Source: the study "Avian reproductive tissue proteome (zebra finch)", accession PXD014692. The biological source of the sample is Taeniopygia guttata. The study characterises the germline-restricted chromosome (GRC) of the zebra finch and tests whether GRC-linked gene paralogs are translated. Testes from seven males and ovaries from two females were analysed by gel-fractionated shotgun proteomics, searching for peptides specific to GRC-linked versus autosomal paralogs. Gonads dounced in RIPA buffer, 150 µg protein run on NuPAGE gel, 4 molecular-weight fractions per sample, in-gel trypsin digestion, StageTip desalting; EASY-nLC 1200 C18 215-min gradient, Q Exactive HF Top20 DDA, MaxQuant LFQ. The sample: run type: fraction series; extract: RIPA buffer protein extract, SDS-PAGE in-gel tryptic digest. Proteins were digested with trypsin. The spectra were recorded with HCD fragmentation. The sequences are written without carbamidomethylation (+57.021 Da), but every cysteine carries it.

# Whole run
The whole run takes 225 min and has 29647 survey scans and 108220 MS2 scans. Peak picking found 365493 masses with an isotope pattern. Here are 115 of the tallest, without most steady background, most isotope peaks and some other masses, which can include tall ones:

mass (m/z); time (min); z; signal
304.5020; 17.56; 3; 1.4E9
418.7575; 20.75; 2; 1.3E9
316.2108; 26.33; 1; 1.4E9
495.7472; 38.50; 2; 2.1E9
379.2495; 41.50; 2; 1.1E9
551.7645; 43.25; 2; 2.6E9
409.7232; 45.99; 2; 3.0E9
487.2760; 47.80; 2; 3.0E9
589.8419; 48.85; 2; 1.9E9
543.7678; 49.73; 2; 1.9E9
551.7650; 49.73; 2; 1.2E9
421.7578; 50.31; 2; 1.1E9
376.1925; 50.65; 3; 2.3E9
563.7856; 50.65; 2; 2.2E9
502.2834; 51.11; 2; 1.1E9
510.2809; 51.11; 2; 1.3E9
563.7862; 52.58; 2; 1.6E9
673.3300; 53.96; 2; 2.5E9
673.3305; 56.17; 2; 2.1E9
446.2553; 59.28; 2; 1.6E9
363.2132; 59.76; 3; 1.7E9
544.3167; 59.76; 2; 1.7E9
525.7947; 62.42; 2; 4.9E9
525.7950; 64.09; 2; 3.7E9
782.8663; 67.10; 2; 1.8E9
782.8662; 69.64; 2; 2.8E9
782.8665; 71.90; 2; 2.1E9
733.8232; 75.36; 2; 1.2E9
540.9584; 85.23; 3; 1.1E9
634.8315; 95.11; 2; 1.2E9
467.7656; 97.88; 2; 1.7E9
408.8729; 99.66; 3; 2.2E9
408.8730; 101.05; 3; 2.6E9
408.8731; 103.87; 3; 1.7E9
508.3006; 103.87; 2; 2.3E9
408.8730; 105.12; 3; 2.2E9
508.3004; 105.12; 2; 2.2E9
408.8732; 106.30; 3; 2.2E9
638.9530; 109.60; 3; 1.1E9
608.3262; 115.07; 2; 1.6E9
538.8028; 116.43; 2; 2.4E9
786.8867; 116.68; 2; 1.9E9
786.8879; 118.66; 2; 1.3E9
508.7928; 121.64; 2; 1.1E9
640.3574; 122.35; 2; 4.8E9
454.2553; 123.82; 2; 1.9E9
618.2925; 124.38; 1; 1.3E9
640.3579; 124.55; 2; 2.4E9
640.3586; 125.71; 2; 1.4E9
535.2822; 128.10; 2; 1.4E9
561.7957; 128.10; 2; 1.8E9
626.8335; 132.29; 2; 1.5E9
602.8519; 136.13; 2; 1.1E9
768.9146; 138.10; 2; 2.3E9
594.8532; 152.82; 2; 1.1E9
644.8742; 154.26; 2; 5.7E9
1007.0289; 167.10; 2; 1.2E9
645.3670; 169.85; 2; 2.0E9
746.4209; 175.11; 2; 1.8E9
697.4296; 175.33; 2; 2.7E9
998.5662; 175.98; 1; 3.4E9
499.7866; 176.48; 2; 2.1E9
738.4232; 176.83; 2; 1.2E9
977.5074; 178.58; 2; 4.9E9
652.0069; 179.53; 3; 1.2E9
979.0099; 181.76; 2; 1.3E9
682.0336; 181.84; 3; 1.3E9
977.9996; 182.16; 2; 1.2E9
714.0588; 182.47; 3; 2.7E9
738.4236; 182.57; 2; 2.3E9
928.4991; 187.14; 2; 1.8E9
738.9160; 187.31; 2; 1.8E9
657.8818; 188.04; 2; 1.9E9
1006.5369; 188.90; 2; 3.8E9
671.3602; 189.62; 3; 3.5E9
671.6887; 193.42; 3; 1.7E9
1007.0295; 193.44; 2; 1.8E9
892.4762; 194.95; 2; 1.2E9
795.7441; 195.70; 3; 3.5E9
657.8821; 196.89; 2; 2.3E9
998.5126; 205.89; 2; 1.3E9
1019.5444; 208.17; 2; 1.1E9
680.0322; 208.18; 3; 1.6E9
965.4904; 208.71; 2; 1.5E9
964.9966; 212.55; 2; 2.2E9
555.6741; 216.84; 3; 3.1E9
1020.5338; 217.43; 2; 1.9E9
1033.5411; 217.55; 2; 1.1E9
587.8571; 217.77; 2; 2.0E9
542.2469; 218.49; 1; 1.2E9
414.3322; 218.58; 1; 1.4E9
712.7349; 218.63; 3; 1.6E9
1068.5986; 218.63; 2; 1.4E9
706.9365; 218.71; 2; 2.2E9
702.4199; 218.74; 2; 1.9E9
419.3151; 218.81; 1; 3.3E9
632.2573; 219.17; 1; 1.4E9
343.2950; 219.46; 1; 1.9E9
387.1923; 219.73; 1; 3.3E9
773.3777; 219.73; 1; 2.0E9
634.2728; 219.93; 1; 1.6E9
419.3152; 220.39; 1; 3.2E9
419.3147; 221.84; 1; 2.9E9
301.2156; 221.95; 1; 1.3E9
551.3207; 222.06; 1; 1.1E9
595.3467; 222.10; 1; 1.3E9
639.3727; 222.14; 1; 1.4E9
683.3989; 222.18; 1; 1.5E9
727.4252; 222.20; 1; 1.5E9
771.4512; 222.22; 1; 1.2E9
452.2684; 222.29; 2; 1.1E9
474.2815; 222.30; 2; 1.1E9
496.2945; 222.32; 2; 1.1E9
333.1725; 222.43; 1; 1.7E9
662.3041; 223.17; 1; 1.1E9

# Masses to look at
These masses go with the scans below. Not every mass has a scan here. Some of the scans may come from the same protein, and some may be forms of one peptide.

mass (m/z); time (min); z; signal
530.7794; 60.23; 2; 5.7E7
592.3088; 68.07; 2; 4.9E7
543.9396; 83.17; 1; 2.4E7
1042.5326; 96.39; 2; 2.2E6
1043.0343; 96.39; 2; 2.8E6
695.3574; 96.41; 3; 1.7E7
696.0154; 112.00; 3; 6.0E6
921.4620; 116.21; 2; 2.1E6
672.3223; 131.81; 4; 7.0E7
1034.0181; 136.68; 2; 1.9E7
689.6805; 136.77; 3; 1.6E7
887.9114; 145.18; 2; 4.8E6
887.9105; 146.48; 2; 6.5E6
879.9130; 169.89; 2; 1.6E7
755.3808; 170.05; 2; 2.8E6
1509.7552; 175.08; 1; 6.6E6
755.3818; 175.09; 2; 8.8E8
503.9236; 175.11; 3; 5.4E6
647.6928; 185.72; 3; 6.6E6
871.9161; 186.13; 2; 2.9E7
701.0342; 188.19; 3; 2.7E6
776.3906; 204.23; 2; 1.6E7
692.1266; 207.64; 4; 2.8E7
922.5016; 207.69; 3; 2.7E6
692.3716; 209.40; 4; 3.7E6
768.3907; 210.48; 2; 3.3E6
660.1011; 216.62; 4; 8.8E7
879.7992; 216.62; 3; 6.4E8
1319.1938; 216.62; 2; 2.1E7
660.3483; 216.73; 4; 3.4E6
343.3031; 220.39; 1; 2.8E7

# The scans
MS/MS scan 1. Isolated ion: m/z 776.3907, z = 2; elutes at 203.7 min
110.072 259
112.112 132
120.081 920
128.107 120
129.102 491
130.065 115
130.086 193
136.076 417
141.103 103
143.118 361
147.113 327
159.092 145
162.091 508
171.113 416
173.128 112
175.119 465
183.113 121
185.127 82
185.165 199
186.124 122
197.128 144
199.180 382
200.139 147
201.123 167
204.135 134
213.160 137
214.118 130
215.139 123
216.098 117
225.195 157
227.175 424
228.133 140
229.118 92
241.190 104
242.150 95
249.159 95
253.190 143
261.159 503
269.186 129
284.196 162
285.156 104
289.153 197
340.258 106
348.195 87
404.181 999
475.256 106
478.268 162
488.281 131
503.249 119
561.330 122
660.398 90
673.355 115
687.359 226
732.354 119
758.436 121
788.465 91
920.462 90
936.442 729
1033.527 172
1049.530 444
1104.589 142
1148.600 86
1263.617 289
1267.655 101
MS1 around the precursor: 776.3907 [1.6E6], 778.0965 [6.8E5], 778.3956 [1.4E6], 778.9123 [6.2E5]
Fragment ions:
mz,ion
175.119,y1
488.281,y4
732.354,y6
936.442,y8
1049.530,y9
1148.600,y10
1263.617,y11
289.153,b2
404.181,b3
503.249,b4
673.355,b6
162.091,a1
261.159,a2
475.256,a4
120.081,F immonium
Top hit: [+42.0106]-FVDVLGFEDEALR
Reliability: likely, 80%
From: Ubiquitin carboxyl-terminal hydrolase (UCHL1, H0ZEB5), if the peptide is right

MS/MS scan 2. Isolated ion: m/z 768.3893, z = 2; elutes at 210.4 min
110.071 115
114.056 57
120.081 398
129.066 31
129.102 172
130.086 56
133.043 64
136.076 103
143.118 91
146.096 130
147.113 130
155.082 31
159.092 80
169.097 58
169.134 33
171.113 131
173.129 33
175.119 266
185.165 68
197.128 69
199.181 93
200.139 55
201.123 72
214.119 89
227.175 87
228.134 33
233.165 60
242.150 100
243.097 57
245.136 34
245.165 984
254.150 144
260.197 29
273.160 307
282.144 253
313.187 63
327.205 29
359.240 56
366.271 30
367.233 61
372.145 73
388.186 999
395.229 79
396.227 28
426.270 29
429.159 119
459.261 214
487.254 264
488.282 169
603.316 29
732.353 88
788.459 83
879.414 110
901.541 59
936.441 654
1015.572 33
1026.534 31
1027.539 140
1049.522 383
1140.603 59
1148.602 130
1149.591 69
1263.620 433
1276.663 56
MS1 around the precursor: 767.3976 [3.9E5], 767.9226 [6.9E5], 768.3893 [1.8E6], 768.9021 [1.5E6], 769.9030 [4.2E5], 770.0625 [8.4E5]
Fragment ions:
mz,ion
175.119,y1
359.240,y3
488.282,y4
732.353,y6
879.414,y7
936.441,y8
1049.522,y9
1148.602,y10
1263.620,y11
273.160,b2
388.186,b3
487.254,b4
146.096,a1
245.165,a2
459.261,a4
143.118,internal-LG-CO
171.113,internal-LG
120.081,F immonium
Top hit: [+26.0157]-FVDVLGFEDEALR
Reliability: likely, 80%
From: Ubiquitin carboxyl-terminal hydrolase (UCHL1, H0ZEB5), if the peptide is right

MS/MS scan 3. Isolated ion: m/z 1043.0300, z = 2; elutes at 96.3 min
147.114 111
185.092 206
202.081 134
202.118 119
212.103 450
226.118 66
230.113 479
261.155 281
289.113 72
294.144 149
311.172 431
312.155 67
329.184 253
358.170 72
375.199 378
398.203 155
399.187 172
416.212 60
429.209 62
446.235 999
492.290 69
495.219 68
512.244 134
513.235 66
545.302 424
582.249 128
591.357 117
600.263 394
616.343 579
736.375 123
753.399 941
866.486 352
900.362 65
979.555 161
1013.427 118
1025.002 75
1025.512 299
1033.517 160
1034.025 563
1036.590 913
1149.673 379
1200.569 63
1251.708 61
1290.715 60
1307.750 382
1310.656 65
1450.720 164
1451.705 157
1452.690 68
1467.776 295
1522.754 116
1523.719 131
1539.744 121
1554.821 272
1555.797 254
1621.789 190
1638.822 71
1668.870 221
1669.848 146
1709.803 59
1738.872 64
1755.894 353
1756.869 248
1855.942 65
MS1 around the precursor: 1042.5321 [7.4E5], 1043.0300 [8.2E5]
Fragment ions:
mz,ion
147.114,y1
261.155,y2
375.199,y3
446.235,y4
545.302,y5
616.343,y6
753.399,y7
866.486,y8
979.555,y9
1036.590,y10
1149.673,y11
1307.750,y13
1467.776,y14
1554.821,y15
1668.870,y16
1755.894,y17
230.113,b2
329.184,b3
416.212,b4
1539.744,b15
1638.822,b16
358.170,y3-NH3
429.209,y4-NH3
736.375,y7-NH3
1290.715,y13-NH3
1738.872,y17-NH3
212.103,b2-H2O
311.172,b3-H2O
312.155,b3-NH3
398.203,b4-H2O
399.187,b4-NH3
512.244,b5-H2O
513.235,b5-NH3
600.263,b6-NH3
1200.569,b12-H2O
1450.720,b14-H2O
1451.705,b14-NH3
1522.754,b15-NH3
1621.789,b16-NH3
202.118,a2
1033.517,precursor-H2O++
1034.025,precursor-NH3++
202.081,internal-SN
289.113,internal-SNS
Top hit: QTVSNSCGTIGLIHAVANNK isolated at M+1
Reliability: near certain, 99%
From: Ubiquitin carboxyl-terminal hydrolase (UCHL1, H0ZEB5)

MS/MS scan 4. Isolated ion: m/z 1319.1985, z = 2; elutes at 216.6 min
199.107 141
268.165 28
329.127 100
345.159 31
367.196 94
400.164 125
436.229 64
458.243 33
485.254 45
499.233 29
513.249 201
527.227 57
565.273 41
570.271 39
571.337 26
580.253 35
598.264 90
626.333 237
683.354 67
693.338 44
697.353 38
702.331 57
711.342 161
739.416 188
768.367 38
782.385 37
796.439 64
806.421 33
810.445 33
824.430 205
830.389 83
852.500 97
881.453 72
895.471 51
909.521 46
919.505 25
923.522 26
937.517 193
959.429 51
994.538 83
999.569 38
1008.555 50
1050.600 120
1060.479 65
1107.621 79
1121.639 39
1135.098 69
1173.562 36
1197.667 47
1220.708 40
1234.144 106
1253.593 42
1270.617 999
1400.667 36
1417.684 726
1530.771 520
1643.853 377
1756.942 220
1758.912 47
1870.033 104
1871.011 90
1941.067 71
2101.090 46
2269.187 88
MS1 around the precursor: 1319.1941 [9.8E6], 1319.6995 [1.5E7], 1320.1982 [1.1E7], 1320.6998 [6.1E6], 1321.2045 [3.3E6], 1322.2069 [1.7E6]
Fragment ions:
mz,ion
436.229,y3
565.273,y4
702.331,y5
830.389,y6
959.429,y7
1060.479,y8
1173.562,y9
1270.617,y10
1417.684,y11
1530.771,y12
1643.853,y13
1756.942,y14
1870.033,y15
1941.067,y16
2101.090,y17
2269.187,y19
1135.098,y19++
1234.144,y21++
268.165,b3
768.367,b8
881.453,b9
994.538,b10
1107.621,b11
1220.708,b12
1253.593,y10-NH3
1400.667,y11-NH3
199.107,internal-PT
329.127,internal-PAC
345.159,internal-CAL
367.196,internal-PTPA
400.164,internal-PACA
458.243,internal-CALL
513.249,internal-PACAL
527.227,internal-PTPAC
598.264,internal-PTPACA
626.333,internal-PACALL
Top hit: AVPTPACALLLLFPLTEQHENFR
Reliability: near certain, 99%
From: Ubiquitin carboxyl-terminal hydrolase (UCHL1, H0ZEB5)

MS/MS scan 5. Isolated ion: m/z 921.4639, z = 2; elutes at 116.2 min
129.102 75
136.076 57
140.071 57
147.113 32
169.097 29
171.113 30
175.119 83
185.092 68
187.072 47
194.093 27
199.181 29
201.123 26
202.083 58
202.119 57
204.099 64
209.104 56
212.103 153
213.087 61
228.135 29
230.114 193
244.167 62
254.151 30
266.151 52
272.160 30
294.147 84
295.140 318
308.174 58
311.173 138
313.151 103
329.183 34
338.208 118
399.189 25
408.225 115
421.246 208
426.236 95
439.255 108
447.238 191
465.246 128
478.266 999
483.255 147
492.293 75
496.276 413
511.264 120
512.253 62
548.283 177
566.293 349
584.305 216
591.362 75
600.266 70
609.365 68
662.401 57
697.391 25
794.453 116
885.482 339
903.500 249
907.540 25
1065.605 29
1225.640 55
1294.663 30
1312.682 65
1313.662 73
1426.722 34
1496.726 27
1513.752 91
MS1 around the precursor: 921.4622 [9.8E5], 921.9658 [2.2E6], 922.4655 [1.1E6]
Fragment ions:
mz,ion
204.099,y2
511.264,y5
794.453,y8
907.540,y9
1065.605,y11
1225.640,y12
1312.682,y13
1426.722,y14
1513.752,y15
230.114,b2
329.183,b3
187.072,y2-NH3
1294.663,y13-H2O
1496.726,y15-NH3
212.103,b2-H2O
213.087,b2-NH3
311.173,b3-H2O
399.189,b4-NH3
512.253,b5-H2O
600.266,b6-NH3
1313.662,b13-H2O
202.119,a2
254.151,internal-GTI-H2O
272.160,internal-GTI
308.174,internal-HAV
Top hit: QTVSNSCGTIGLIHAVAN
Reliability: near certain, 99%
From: Ubiquitin carboxyl-terminal hydrolase (UCHL1, H0ZEB5)

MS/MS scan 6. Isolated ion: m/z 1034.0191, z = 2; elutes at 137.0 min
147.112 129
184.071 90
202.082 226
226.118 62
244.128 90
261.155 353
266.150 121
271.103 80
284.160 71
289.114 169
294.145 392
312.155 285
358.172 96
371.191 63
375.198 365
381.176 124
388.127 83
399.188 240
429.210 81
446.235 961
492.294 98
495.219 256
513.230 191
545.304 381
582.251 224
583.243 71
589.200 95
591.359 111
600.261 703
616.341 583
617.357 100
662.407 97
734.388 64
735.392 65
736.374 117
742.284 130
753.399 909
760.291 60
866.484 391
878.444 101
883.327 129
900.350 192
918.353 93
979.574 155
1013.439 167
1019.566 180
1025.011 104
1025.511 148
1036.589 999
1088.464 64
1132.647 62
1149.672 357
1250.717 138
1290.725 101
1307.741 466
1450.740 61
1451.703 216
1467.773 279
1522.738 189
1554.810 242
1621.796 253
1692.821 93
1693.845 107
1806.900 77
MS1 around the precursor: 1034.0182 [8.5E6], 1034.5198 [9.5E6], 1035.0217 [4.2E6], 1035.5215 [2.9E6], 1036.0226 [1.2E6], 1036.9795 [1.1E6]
Fragment ions:
mz,ion
147.112,y1
261.155,y2
375.198,y3
446.235,y4
545.304,y5
616.341,y6
753.399,y7
866.484,y8
979.574,y9
1036.589,y10
1149.672,y11
1250.717,y12
1307.741,y13
1467.773,y14
734.388,y14++
1554.810,y15
878.444,y17++
312.155,b3
399.188,b4
513.230,b5
600.261,b6
760.291,b7
918.353,b9
1088.464,b11
1451.703,b14
1522.738,b15
1621.796,b16
1692.821,b17
244.128,y2-NH3
358.172,y3-NH3
429.210,y4-NH3
736.374,y7-NH3
1019.566,y10-NH3
1132.647,y11-NH3
1290.725,y13-NH3
1450.740,y14-NH3
294.145,b3-H2O
381.176,b4-H2O
495.219,b5-H2O
582.251,b6-H2O
742.284,b7-H2O
900.350,b9-H2O
1013.439,b10-H2O
284.160,a3
371.191,a4
1025.011,precursor-H2O++
1025.511,precursor-NH3++
184.071,internal-SN-H2O
202.082,internal-SN
271.103,internal-SNS-H2O
289.114,internal-SNS
Top hit: [-17.0265]-QTVSNSCGTIGLIHAVANNK
Reliability: near certain, 99%
From: Ubiquitin carboxyl-terminal hydrolase (UCHL1, H0ZEB5)

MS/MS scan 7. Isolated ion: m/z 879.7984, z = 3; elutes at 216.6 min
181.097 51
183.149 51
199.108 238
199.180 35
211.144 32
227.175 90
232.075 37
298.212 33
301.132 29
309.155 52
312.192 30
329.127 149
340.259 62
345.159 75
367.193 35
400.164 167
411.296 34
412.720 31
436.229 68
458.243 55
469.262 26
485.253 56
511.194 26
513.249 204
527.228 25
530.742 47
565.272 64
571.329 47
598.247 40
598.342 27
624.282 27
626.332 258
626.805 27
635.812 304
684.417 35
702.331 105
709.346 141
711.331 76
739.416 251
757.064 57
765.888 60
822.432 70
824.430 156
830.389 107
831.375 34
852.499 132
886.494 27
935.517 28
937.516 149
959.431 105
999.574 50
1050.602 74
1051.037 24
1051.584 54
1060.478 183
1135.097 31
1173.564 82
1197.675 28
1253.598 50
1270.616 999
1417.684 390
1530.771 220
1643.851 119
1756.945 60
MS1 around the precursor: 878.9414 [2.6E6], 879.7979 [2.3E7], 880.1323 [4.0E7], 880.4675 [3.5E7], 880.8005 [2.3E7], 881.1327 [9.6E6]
Same neutral mass as scan 4, in a different charge state and at about the same time. Recurring here: that scan's y8, y9, y10, y11, y12, y13, y14 and y19++.
Fragment ions:
mz,ion
436.229,y3
565.272,y4
702.331,y5
830.389,y6
959.431,y7
1060.478,y8
530.742,y8++
1173.564,y9
1270.616,y10
635.812,y10++
1417.684,y11
709.346,y11++
1530.771,y12
765.888,y12++
1643.851,y13
822.432,y13++
1756.945,y14
935.517,y15++
1135.097,y19++
1253.598,y10-NH3
626.805,y10-H2O++
181.097,internal-PT-H2O
183.149,internal-PL-CO
199.108,internal-PT
199.180,internal-LL-CO
211.144,internal-PL
227.175,internal-LL
232.075,internal-AC
298.212,internal-ALL
312.192,internal-PLT
329.127,internal-PAC
340.259,internal-LLL
345.159,internal-CAL
400.164,internal-PACA
411.296,internal-ALLL
458.243,internal-CALL
513.249,internal-PACAL
527.228,internal-PTPAC
626.332,internal-PACALL
Top hit: AVPTPACALLLLFPLTEQHENFR
Reliability: near certain, 99%
From: Ubiquitin carboxyl-terminal hydrolase (UCHL1, H0ZEB5)

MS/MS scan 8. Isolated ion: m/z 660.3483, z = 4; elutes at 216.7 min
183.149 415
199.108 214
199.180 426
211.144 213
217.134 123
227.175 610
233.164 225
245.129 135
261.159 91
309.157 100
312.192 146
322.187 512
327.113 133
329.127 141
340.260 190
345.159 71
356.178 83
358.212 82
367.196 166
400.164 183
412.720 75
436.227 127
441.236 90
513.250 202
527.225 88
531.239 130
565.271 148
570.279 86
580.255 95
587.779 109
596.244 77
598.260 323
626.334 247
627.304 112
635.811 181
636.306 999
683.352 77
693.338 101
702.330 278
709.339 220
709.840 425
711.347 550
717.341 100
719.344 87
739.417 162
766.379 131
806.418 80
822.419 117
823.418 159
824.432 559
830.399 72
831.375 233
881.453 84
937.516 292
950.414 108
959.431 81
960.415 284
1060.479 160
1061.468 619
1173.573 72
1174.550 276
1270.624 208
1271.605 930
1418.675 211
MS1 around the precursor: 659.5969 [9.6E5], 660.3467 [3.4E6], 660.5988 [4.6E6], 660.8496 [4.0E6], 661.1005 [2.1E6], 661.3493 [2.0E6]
Relative to scan 4, this peptide measures about 0.98 Da heavier. Shared peaks include scan 4's b9, y3, y4 and y5. Moved by the same mass: that scan's y6 to 831.375, y7 to 960.415, y8 to 1061.468, y9 to 1174.550, y10 to 1271.605.
Fragment ions:
mz,ion
322.187,y2
436.227,y3
565.271,y4
702.330,y5
831.375,y6
960.415,y7
1061.468,y8
531.239,y8++
1174.550,y9
587.779,y9++
1271.605,y10
636.306,y10++
1418.675,y11
709.840,y11++
766.379,y12++
823.418,y21+++
881.453,b9
627.304,y10-H2O++
183.149,internal-PL-CO
199.108,internal-PT
199.180,internal-LL-CO
211.144,internal-PL
217.134,internal-FP-CO
227.175,internal-LL
233.164,internal-LF-CO
245.129,internal-FP
261.159,internal-LF
312.192,internal-PLT
329.127,internal-PAC
340.260,internal-LLL
345.159,internal-CAL
358.212,internal-LFP
367.196,internal-PTPA
400.164,internal-PACA
441.236,internal-PLTE
513.250,internal-PACAL
527.225,internal-PTPAC
570.279,internal-PLTEQ[+0.9840]
626.334,internal-PACALL
Top hit: AVPTPACALLLLFPLTEQ[+0.9840]HENFR
Reliability: near certain, 98%
From: Ubiquitin carboxyl-terminal hydrolase (UCHL1, H0ZEB5)

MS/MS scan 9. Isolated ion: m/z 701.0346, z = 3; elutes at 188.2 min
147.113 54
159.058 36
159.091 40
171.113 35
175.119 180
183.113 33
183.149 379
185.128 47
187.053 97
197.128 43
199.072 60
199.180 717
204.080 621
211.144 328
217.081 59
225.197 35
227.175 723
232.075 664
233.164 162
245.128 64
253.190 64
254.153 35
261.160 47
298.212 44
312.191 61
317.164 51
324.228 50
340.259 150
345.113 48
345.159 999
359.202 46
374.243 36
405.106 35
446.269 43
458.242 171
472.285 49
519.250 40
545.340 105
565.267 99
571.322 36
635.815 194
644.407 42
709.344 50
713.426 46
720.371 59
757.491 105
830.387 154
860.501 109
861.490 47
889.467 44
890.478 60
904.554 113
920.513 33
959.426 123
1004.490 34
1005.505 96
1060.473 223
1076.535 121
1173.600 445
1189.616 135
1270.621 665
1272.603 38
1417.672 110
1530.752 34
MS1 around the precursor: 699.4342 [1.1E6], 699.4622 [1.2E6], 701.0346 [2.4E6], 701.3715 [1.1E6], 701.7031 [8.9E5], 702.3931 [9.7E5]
Compared with scan 7, this peptide measures about 536.29 Da lighter. The peaks in common include scan 7's y6, y7, y8, y10, y10++, y11, y11++ and y12.
Fragment ions:
mz,ion
175.119,y1
565.267,y4
830.387,y6
959.426,y7
1060.473,y8
1270.621,y10
635.815,y10++
1417.672,y11
709.344,y11++
1530.752,y12
232.075,b2
345.159,b3
458.242,b4
571.322,b5
204.080,a2
317.164,a3
183.149,internal-PL-CO
185.128,internal-AL
199.180,internal-LL-CO
211.144,internal-PL
227.175,internal-LL
233.164,internal-LF-CO
245.128,internal-FP
261.160,internal-LF
298.212,internal-ALL
312.191,internal-PLT
340.259,internal-LLL
374.243,internal-LLF
Top hit: CALLLLFPLTEQHENFR
Reliability: near certain, 99%
From: Ubiquitin carboxyl-terminal hydrolase (UCHL1, H0ZEB5)

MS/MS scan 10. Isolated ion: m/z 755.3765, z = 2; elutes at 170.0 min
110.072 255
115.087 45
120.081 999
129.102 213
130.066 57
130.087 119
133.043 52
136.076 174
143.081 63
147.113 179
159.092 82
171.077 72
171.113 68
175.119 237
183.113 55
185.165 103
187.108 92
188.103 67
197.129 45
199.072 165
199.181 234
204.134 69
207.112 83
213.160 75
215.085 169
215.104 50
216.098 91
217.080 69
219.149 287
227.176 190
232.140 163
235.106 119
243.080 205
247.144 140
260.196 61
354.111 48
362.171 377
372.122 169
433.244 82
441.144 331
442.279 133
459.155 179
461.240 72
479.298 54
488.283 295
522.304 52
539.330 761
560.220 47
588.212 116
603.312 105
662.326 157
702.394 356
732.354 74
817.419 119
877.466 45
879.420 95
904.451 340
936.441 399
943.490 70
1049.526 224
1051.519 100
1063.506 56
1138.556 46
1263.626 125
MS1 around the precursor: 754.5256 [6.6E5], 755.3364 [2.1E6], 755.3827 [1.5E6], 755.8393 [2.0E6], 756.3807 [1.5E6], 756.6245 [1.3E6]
Fragment ions:
mz,ion
175.119,y1
488.283,y4
603.312,y5
732.354,y6
879.420,y7
936.441,y8
1049.526,y9
1263.626,y11
247.144,b2
362.171,b3
461.240,b4
219.149,a2
433.244,a4
120.081,F immonium
Top hit: FVDVLGFEDEALR
Reliability: very likely, 90%
From: Ubiquitin carboxyl-terminal hydrolase (UCHL1, H0ZEB5)

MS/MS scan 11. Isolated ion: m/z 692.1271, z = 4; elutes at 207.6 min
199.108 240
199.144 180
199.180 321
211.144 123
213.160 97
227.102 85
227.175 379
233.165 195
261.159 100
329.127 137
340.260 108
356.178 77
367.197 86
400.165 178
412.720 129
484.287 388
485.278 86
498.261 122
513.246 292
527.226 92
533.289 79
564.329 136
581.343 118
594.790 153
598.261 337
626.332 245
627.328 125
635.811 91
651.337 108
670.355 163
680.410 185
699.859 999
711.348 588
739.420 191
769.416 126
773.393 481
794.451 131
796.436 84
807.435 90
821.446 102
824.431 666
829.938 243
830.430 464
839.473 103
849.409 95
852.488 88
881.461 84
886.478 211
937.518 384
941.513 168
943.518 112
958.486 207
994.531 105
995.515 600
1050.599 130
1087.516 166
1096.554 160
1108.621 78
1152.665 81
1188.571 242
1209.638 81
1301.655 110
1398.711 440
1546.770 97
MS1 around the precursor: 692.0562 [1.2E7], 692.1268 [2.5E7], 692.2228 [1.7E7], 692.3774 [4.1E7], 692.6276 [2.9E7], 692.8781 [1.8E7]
Against scan 4, this peptide measures about 128.10 Da heavier. Recurring here: scan 4's b9 and b10. Shifted by that mass: scan 4's y3 to 564.329 (y4 here), y5 to 830.430 (y6 here), y6 to 958.486 (y7 here), y7 to 1087.516 (y8 here), y8 to 1188.571 (y9 here).
Fragment ions:
mz,ion
564.329,y4
830.430,y6
958.486,y7
1087.516,y8
1188.571,y9
594.790,y9++
1301.655,y10
651.337,y10++
1398.711,y11
699.859,y11++
773.393,y12++
829.938,y13++
886.478,y14++
881.461,b9
994.531,b10
329.127,internal-PAC
340.260,internal-LLL
367.197,internal-PTPA
400.165,internal-PACA
513.246,internal-PACAL
527.226,internal-PTPAC
598.261,internal-PTPACA
626.332,internal-PACALL
Top hit: AVPTPACALLLLFPLTEQHENFRK
Reliability: very likely, 90%
From: Ubiquitin carboxyl-terminal hydrolase (UCHL1, H0ZEB5)

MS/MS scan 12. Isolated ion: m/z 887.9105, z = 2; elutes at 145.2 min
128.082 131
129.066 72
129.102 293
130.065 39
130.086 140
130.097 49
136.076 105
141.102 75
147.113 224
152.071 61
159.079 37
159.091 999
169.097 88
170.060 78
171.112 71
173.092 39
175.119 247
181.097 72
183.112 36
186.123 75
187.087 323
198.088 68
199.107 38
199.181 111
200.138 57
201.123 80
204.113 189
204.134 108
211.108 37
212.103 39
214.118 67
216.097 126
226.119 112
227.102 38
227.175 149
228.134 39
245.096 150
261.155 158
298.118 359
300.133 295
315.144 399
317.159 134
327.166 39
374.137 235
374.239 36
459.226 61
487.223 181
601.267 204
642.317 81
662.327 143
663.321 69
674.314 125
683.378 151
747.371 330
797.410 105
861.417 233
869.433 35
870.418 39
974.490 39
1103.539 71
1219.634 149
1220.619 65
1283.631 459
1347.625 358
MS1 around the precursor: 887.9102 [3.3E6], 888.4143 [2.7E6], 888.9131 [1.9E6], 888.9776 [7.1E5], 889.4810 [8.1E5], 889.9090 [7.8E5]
Fragment ions:
mz,ion
147.113,y1
261.155,y2
374.239,y3
747.371,y6
861.417,y7
974.490,y8
1103.539,y9
1347.625,y11
674.314,y11++
300.133,b2
129.102,y1-H2O
130.086,y1-NH3
797.410,y7-CH4SO
1283.631,y11-CH4SO
642.317,y11-CH4SO++
374.137,internal-PM[+15.9949]E
487.223,internal-PM[+15.9949]EI
601.267,internal-PM[+15.9949]EIN
159.091,W immonium
Top hit: [+42.0106]-AWQPM[+15.9949]EINPEM[+15.9949]LNK
Reliability: near certain, 99%
From: Ubiquitin carboxyl-terminal hydrolase (UCHL1, H0ZEB5)

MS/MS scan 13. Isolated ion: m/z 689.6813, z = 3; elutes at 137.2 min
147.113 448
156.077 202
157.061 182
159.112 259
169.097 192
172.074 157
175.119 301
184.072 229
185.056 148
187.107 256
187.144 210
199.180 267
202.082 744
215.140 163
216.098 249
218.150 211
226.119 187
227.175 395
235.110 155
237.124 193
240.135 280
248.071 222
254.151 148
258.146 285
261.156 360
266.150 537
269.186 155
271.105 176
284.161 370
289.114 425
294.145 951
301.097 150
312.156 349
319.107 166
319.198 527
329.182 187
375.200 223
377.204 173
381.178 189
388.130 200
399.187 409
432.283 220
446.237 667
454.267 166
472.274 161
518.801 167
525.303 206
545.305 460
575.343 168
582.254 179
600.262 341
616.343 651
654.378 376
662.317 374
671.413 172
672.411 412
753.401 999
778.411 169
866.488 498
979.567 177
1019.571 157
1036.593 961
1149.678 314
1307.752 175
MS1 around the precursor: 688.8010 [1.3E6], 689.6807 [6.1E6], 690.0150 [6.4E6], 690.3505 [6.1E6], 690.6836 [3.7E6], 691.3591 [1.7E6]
The same neutral mass as scan 6, at another charge and at about the same time. Recurring here: that scan's y5, y6, y7, y8, y9, y10, y11 and y13.
Fragment ions:
mz,ion
147.113,y1
261.156,y2
375.200,y3
446.237,y4
545.305,y5
616.343,y6
753.401,y7
377.204,y7++
866.488,y8
979.567,y9
1036.593,y10
518.801,y10++
1149.678,y11
575.343,y11++
1307.752,y13
654.378,y13++
312.156,b3
399.187,b4
600.262,b6
1019.571,y10-NH3
294.145,b3-H2O
381.178,b4-H2O
582.254,b6-H2O
284.161,a3
159.112,internal-VS-CO
169.097,internal-VS-H2O
184.072,internal-SN-H2O
187.107,internal-VS
187.144,internal-TI-CO
199.180,internal-LI-CO
202.082,internal-SN
215.140,internal-TI
227.175,internal-LI
248.071,internal-SC
271.105,internal-SNS-H2O
289.114,internal-SNS
301.097,internal-CGT-H2O
319.107,internal-CGT
329.182,internal-GTIG
Top hit: [-17.0265]-QTVSNSCGTIGLIHAVANNK
Reliability: near certain, 99%
From: Ubiquitin carboxyl-terminal hydrolase (UCHL1, H0ZEB5)

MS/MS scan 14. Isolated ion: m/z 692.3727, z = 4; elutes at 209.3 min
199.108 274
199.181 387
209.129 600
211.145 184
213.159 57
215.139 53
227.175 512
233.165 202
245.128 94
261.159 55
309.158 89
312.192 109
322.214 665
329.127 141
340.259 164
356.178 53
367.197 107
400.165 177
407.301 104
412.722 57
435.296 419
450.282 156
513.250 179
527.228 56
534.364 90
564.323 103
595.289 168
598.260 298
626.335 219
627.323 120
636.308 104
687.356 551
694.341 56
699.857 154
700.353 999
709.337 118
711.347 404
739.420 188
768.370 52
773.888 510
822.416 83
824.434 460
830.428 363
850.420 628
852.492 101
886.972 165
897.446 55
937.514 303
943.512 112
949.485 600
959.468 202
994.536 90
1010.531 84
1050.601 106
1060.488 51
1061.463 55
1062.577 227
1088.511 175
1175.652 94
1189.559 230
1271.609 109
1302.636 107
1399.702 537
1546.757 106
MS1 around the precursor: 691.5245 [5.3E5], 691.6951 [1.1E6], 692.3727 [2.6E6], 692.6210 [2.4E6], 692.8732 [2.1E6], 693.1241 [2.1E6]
Compared with scan 11, the neutral mass is about 0.98 Da heavier. The peaks in common include scan 11's b10. Moved by the same mass, divided by the ion's charge: that scan's y7 to 959.468, y8 to 1088.511, y9 to 1189.559, y9++ to 595.289, y10 to 1302.636.
Fragment ions:
mz,ion
450.282,y3
959.468,y7
1088.511,y8
1189.559,y9
595.289,y9++
1302.636,y10
1399.702,y11
700.353,y11++
1546.757,y12
773.888,y12++
830.428,y13++
886.972,y14++
943.512,y15++
768.370,b8
994.536,b10
312.192,internal-PLT
329.127,internal-PAC
340.259,internal-LLL
367.197,internal-PTPA
400.165,internal-PACA
513.250,internal-PACAL
527.228,internal-PTPAC
626.335,internal-PACALL
Top hit: AVPTPACALLLLFPLTEQHEN[+0.9840]FRK
Reliability: likely, 75%
Alternative assignments: AVPTPACALLLLFPLTEQ[+0.9840]HENFRK, long shot, 20%
These differ only in where the modification sits.
From: Ubiquitin carboxyl-terminal hydrolase (UCHL1, H0ZEB5)

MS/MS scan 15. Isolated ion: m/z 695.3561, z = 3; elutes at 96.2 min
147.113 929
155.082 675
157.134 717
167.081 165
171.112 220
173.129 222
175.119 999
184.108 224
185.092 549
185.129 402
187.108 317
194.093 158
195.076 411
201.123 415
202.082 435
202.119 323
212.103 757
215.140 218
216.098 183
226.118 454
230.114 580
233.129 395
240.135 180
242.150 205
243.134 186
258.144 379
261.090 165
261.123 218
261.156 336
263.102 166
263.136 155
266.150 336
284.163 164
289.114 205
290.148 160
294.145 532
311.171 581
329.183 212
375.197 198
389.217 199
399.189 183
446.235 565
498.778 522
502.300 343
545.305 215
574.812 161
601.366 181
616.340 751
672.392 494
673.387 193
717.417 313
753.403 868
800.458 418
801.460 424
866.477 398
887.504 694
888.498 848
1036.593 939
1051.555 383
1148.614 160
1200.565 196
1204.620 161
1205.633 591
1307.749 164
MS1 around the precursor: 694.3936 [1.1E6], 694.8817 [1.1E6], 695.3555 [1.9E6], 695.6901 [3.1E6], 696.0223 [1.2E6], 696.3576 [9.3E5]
Relative to scan 6, the neutral mass is about 17.02 Da heavier. Recurring here: scan 6's y3, y4, y5, y6, y7, y8, y10 and y13. Moved by the same mass: scan 6's b3 to 329.183.
Fragment ions:
mz,ion
147.113,y1
261.156,y2
375.197,y3
446.235,y4
545.305,y5
616.340,y6
753.403,y7
866.477,y8
1036.593,y10
1307.749,y13
230.114,b2
329.183,b3
212.103,b2-H2O
311.171,b3-H2O
399.189,b4-NH3
1200.565,b12-H2O
202.119,a2
242.150,internal-AVA
289.114,internal-SNS
Top hit: QTVSNSCGTIGLIHAVANNK
Reliability: near certain, 99%
From: Ubiquitin carboxyl-terminal hydrolase (UCHL1, H0ZEB5)

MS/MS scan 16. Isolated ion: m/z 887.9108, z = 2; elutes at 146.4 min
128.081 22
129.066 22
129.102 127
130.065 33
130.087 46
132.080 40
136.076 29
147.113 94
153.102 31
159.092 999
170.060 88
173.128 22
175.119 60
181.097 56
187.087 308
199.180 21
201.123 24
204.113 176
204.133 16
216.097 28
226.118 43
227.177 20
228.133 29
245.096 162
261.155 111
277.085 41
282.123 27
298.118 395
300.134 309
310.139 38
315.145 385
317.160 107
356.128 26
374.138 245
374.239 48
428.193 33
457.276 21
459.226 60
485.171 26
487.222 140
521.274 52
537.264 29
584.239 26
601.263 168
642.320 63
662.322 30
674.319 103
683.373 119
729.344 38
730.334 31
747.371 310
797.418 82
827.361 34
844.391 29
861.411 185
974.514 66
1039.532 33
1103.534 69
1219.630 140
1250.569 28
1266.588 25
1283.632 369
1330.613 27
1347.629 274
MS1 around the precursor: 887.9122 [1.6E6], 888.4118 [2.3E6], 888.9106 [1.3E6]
Same precursor as scan 12. Recurring here: that scan's y1, y2, y3, y6, y7, y9, y11 and y11++.
Fragment ions:
mz,ion
147.113,y1
261.155,y2
374.239,y3
521.274,y4
747.371,y6
861.411,y7
1103.534,y9
1250.569,y10
1347.629,y11
674.319,y11++
300.134,b2
428.193,b3
129.102,y1-H2O
130.087,y1-NH3
457.276,y4-CH4SO
683.373,y6-CH4SO
797.418,y7-CH4SO
844.391,y7-NH3
1283.632,y11-CH4SO
642.320,y11-CH4SO++
729.344,y12-H2O++
282.123,b2-H2O
226.118,internal-QP
228.133,internal-IN
245.096,internal-PM[+15.9949]
277.085,internal-M[+15.9949]E
315.145,internal-WQ
356.128,internal-PM[+15.9949]E-H2O
374.138,internal-PM[+15.9949]E
487.222,internal-PM[+15.9949]EI
601.263,internal-PM[+15.9949]EIN
159.092,W immonium
Top hit: [+42.0106]-AWQPM[+15.9949]EINPEM[+15.9949]LNK
Reliability: near certain, 99%
From: Ubiquitin carboxyl-terminal hydrolase (UCHL1, H0ZEB5)

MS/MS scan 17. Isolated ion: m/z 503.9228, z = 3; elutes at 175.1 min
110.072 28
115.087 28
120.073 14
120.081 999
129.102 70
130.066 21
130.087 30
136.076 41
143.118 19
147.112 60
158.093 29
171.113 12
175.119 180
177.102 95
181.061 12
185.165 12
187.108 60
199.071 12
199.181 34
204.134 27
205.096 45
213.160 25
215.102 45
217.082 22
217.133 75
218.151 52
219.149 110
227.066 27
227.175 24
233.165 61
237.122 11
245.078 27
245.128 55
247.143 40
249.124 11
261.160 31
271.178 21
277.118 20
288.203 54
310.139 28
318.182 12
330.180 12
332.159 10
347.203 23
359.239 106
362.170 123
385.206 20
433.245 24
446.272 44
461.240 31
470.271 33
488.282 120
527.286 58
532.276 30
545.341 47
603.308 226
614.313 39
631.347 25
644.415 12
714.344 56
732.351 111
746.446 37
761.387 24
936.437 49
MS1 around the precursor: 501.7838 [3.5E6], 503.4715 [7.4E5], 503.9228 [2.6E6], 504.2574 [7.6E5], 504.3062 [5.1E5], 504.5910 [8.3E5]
Same neutral mass as scan 10, in a different charge state, but 5 min later. Shared peaks include scan 10's b2, b3, b4, y1, y4, y5, y6 and y8.
Fragment ions:
mz,ion
175.119,y1
288.203,y2
359.239,y3
488.282,y4
603.308,y5
732.351,y6
936.437,y8
247.143,b2
362.170,b3
461.240,b4
631.347,b6
158.093,y1-NH3
271.178,y2-NH3
470.271,y4-H2O
714.344,y6-H2O
219.149,a2
433.245,a4
143.118,internal-LG-CO
171.113,internal-LG
177.102,internal-GF-CO
185.165,internal-VL-CO
187.108,internal-VD-CO
205.096,internal-GF
213.160,internal-VL
215.102,internal-VD
217.082,internal-ED-CO
227.066,internal-ED-H2O
245.078,internal-ED
249.124,internal-FE-CO
277.118,internal-FE
318.182,internal-LGF
385.206,internal-DVLG
120.081,F immonium
Top hit: FVDVLGFEDEALR
Reliability: near certain, 99%
From: Ubiquitin carboxyl-terminal hydrolase (UCHL1, H0ZEB5)

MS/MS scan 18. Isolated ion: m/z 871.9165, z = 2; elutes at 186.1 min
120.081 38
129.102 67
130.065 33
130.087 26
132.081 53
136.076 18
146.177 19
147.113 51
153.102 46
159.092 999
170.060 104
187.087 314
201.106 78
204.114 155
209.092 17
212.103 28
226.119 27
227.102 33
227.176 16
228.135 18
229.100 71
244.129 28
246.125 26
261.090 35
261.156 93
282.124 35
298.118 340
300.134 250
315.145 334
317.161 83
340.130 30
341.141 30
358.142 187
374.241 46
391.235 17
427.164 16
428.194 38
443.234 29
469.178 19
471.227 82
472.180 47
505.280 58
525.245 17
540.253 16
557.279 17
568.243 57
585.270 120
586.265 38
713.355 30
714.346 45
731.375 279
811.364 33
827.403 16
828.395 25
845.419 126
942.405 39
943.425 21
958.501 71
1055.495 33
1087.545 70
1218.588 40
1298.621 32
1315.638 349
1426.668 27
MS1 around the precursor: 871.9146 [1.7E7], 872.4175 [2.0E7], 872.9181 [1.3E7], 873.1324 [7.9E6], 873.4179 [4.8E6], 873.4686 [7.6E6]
Compared with scan 12, this peptide measures about 31.99 Da lighter. Recurring here: that scan's b2, y1, y2 and y3. Moved by the same mass: that scan's y11 to 1315.638.
Fragment ions:
mz,ion
147.113,y1
261.156,y2
374.241,y3
505.280,y4
731.375,y6
845.419,y7
958.501,y8
1087.545,y9
1218.588,y10
1315.638,y11
300.134,b2
428.194,b3
525.245,b4
129.102,y1-H2O
130.087,y1-NH3
244.129,y2-NH3
714.346,y6-NH3
827.403,y7-H2O
828.395,y7-NH3
1298.621,y11-NH3
1426.668,y12-NH3
282.124,b2-H2O
201.106,internal-PM-CO
209.092,internal-PE-H2O
212.103,internal-NP
226.119,internal-QP
227.102,internal-PE
228.135,internal-IN
229.100,internal-PM
261.090,internal-ME
315.145,internal-WQ
340.130,internal-PME-H2O
358.142,internal-PME
471.227,internal-PMEI
585.270,internal-PMEIN
159.092,W immonium
Top hit: [+42.0106]-AWQPMEINPEMLNK
Reliability: near certain, 99%
From: Ubiquitin carboxyl-terminal hydrolase (UCHL1, H0ZEB5)

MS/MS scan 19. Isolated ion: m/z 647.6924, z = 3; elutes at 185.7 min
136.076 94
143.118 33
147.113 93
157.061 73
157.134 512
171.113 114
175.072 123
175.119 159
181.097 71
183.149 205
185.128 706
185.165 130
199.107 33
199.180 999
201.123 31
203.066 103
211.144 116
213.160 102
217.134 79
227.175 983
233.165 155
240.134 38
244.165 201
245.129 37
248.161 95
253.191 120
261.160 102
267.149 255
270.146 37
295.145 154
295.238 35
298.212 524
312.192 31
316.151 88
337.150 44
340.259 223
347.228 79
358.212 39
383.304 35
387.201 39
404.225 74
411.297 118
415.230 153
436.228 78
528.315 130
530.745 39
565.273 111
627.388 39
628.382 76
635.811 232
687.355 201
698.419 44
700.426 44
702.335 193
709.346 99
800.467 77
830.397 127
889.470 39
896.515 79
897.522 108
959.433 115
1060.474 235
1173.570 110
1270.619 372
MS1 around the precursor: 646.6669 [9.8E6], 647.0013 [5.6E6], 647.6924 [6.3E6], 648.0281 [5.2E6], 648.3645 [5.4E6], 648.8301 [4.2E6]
Against scan 9, the neutral mass is about 160.03 Da lighter. Recurring here: scan 9's y1, y4, y6, y7, y8, y10, y10++ and y11++. Moved by the same mass: that scan's b3 to 185.128 (b2 here), b4 to 298.212 (b3 here), b5 to 411.297 (b4 here).
Fragment ions:
mz,ion
175.119,y1
436.228,y3
565.273,y4
702.335,y5
830.397,y6
959.433,y7
1060.474,y8
530.745,y8++
1173.570,y9
1270.619,y10
635.811,y10++
709.346,y11++
185.128,b2
298.212,b3
411.297,b4
157.134,a2
383.304,a4
312.192,internal-PLT
340.259,internal-LLL
358.212,internal-LFP
Top hit: ALLLLFPLTEQHENFR
Reliability: near certain, 99%
From: Ubiquitin carboxyl-terminal hydrolase (UCHL1, H0ZEB5)

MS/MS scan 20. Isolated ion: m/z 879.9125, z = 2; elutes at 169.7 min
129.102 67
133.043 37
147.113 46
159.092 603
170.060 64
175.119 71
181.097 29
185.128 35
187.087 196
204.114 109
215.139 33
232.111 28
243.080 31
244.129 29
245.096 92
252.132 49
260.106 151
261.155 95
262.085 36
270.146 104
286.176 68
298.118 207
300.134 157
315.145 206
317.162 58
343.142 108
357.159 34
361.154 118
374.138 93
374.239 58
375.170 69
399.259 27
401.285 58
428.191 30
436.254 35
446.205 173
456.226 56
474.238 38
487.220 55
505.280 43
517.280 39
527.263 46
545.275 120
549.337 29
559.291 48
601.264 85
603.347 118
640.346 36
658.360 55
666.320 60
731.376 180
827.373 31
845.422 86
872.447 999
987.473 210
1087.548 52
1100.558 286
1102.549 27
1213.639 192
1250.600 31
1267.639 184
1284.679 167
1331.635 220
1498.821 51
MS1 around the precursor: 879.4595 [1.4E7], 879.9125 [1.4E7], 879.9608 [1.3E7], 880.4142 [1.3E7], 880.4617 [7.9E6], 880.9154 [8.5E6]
Relative to scan 12, this peptide measures about 16.00 Da lighter. Shared peaks include that scan's b2, y1, y2 and y3. Shifted by that mass, divided by the ion's charge: scan 12's y6 to 731.376, y7 to 845.422, y9 to 1087.548, y11 to 1331.635, y11++ to 666.320.
Fragment ions:
mz,ion
147.113,y1
261.155,y2
374.239,y3
505.280,y4
731.376,y6
845.422,y7
1087.548,y9
1331.635,y11
666.320,y11++
300.134,b2
428.191,b3
129.102,y1-H2O
244.129,y2-NH3
1267.639,y11-CH4SO
374.138,internal-PM[+15.9949]E
487.220,internal-PM[+15.9949]EI
601.264,internal-PM[+15.9949]EIN
159.092,W immonium
Top hit: [+42.0106]-AWQPM[+15.9949]EINPEMLNK
Reliability: near certain, 99%
From: Ubiquitin carboxyl-terminal hydrolase (UCHL1, H0ZEB5)

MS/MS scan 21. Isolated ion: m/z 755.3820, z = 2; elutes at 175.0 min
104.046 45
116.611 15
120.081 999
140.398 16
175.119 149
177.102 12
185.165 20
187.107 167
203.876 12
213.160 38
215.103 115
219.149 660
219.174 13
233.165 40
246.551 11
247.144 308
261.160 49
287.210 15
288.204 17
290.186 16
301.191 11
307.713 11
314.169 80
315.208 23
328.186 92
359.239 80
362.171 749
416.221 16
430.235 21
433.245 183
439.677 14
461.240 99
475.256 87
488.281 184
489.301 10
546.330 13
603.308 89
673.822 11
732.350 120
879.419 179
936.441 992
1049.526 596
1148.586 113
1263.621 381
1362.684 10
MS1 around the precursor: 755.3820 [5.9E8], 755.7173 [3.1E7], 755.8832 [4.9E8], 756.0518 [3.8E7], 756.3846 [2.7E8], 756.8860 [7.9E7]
Same neutral mass as scan 17, at another charge and at about the same time. The peaks in common include that scan's b4, y1, y2, y3, y4, y5, y6 and y8.
Fragment ions:
mz,ion
175.119,y1
288.204,y2
359.239,y3
488.281,y4
603.308,y5
732.350,y6
879.419,y7
936.441,y8
1049.526,y9
1148.586,y10
1263.621,y11
1362.684,y12
247.144,b2
362.171,b3
461.240,b4
219.149,a2
433.245,a4
185.165,internal-VL-CO
187.107,internal-VD-CO
213.160,internal-VL
215.103,internal-VD
314.169,internal-VDV
328.186,internal-DVL
120.081,F immonium
Top hit: FVDVLGFEDEALR
Reliability: near certain, 99%
From: Ubiquitin carboxyl-terminal hydrolase (UCHL1, H0ZEB5)

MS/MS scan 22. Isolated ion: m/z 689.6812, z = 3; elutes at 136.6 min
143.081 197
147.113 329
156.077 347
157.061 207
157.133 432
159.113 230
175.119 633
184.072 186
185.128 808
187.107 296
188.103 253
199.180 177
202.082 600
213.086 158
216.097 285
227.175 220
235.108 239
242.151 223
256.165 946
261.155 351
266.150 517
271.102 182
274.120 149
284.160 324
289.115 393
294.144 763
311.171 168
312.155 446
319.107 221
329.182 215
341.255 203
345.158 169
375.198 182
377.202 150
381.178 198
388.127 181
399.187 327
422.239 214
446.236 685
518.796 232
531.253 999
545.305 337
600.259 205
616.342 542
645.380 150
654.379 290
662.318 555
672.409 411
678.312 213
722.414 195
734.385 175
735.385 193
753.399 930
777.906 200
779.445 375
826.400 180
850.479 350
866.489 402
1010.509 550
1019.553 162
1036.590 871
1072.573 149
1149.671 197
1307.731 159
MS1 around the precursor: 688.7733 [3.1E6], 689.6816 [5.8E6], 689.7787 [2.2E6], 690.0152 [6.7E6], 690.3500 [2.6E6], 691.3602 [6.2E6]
The same precursor as scan 13. Recurring here: that scan's y7, y7++, y8, y10, y10++, y11, y13 and y13++.
Fragment ions:
mz,ion
147.113,y1
261.155,y2
375.198,y3
188.103,y3++
446.236,y4
545.305,y5
616.342,y6
753.399,y7
377.202,y7++
866.489,y8
1036.590,y10
518.796,y10++
1149.671,y11
1307.731,y13
654.379,y13++
734.385,y14++
777.906,y15++
213.086,b2
312.155,b3
399.187,b4
600.259,b6
1019.553,y10-NH3
294.144,b3-H2O
381.178,b4-H2O
284.160,a3
159.113,internal-VS-CO
184.072,internal-SN-H2O
187.107,internal-VS
199.180,internal-LI-CO
202.082,internal-SN
227.175,internal-LI
242.151,internal-AVA
271.102,internal-SNS-H2O
289.115,internal-SNS
319.107,internal-CGT
329.182,internal-GTIG
Top hit: [-17.0265]-QTVSNSCGTIGLIHAVANNK
Reliability: near certain, 99%
From: Ubiquitin carboxyl-terminal hydrolase (UCHL1, H0ZEB5)

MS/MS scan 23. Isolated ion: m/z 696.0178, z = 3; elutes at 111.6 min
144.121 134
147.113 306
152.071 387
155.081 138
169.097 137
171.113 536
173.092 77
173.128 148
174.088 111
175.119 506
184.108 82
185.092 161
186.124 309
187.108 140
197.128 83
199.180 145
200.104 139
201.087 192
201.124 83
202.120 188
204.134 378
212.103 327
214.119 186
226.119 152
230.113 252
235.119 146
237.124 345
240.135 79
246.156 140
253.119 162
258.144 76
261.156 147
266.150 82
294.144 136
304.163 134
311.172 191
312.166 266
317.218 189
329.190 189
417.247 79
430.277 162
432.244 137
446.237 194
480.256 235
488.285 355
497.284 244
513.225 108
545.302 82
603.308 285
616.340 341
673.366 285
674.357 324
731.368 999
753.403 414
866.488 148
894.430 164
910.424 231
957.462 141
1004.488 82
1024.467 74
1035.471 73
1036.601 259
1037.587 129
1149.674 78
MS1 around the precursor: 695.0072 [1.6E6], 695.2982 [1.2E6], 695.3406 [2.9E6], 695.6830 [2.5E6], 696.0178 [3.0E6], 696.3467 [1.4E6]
Fragment ions:
mz,ion
147.113,y1
261.156,y2
446.237,y4
545.302,y5
616.340,y6
753.403,y7
866.488,y8
1036.601,y10
1149.674,y11
230.113,b2
212.103,b2-H2O
311.172,b3-H2O
513.225,b5-H2O
202.120,a2
Top hit: QTVSN[+0.9840]SCGTIGLIHAVANNK isolated at M+1
Reliability: very likely, 85%
Alternative assignments: QTVSNSCGTIGLIHAVANNK isolated at M+2, long shot, 5%
The extra dalton could be deamidation or an isotope peak.
From: Ubiquitin carboxyl-terminal hydrolase (UCHL1, H0ZEB5)

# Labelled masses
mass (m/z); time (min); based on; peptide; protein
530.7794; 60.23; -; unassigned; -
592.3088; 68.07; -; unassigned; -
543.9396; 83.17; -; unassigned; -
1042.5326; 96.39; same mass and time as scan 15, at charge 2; QTVSNSCGTIGLIHAVANNK; UCHL1
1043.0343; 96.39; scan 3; QTVSNSCGTIGLIHAVANNK isolated at M+1; UCHL1
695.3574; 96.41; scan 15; QTVSNSCGTIGLIHAVANNK; UCHL1
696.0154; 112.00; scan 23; QTVSN[+0.9840]SCGTIGLIHAVANNK isolated at M+1; UCHL1
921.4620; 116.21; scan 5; QTVSNSCGTIGLIHAVAN; UCHL1
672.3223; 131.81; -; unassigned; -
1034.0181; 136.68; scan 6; [-17.0265]-QTVSNSCGTIGLIHAVANNK; UCHL1
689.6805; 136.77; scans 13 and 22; [-17.0265]-QTVSNSCGTIGLIHAVANNK; UCHL1
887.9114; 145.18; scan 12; [+42.0106]-AWQPM[+15.9949]EINPEM[+15.9949]LNK; UCHL1
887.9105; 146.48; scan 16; [+42.0106]-AWQPM[+15.9949]EINPEM[+15.9949]LNK; UCHL1
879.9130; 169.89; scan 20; [+42.0106]-AWQPM[+15.9949]EINPEMLNK; UCHL1
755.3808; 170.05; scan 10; FVDVLGFEDEALR; UCHL1
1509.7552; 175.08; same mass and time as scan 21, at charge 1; FVDVLGFEDEALR; UCHL1
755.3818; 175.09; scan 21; FVDVLGFEDEALR; UCHL1
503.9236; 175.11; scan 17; FVDVLGFEDEALR; UCHL1
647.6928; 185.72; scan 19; ALLLLFPLTEQHENFR; UCHL1
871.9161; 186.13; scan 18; [+42.0106]-AWQPMEINPEMLNK; UCHL1
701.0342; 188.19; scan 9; CALLLLFPLTEQHENFR; UCHL1
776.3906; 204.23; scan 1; [+42.0106]-FVDVLGFEDEALR (uncertain); UCHL1, if the peptide is right
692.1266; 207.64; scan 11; AVPTPACALLLLFPLTEQHENFRK; UCHL1
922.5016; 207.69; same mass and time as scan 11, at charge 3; AVPTPACALLLLFPLTEQHENFRK; UCHL1
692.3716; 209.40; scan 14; AVPTPACALLLLFPLTEQHEN[+0.9840]FRK (site uncertain); UCHL1
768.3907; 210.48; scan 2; [+26.0157]-FVDVLGFEDEALR (uncertain); UCHL1, if the peptide is right
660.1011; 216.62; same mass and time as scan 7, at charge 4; AVPTPACALLLLFPLTEQHENFR; UCHL1
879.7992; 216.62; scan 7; AVPTPACALLLLFPLTEQHENFR; UCHL1
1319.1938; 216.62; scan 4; AVPTPACALLLLFPLTEQHENFR; UCHL1
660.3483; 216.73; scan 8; AVPTPACALLLLFPLTEQ[+0.9840]HENFR; UCHL1
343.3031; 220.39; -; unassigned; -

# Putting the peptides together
- Scans 3, 4, 5, 6, 7, 8, 9, 10, 11, 12, 13, 14, 15, 16, 17, 18, 19, 20, 21, 22 and 23: 8 peptides of Ubiquitin carboxyl-terminal hydrolase (UCHL1, H0ZEB5). These scans cover residues 131-144, 157-193 and 213-232 of its 353 residues. Scans 1 and 2 may belong here too.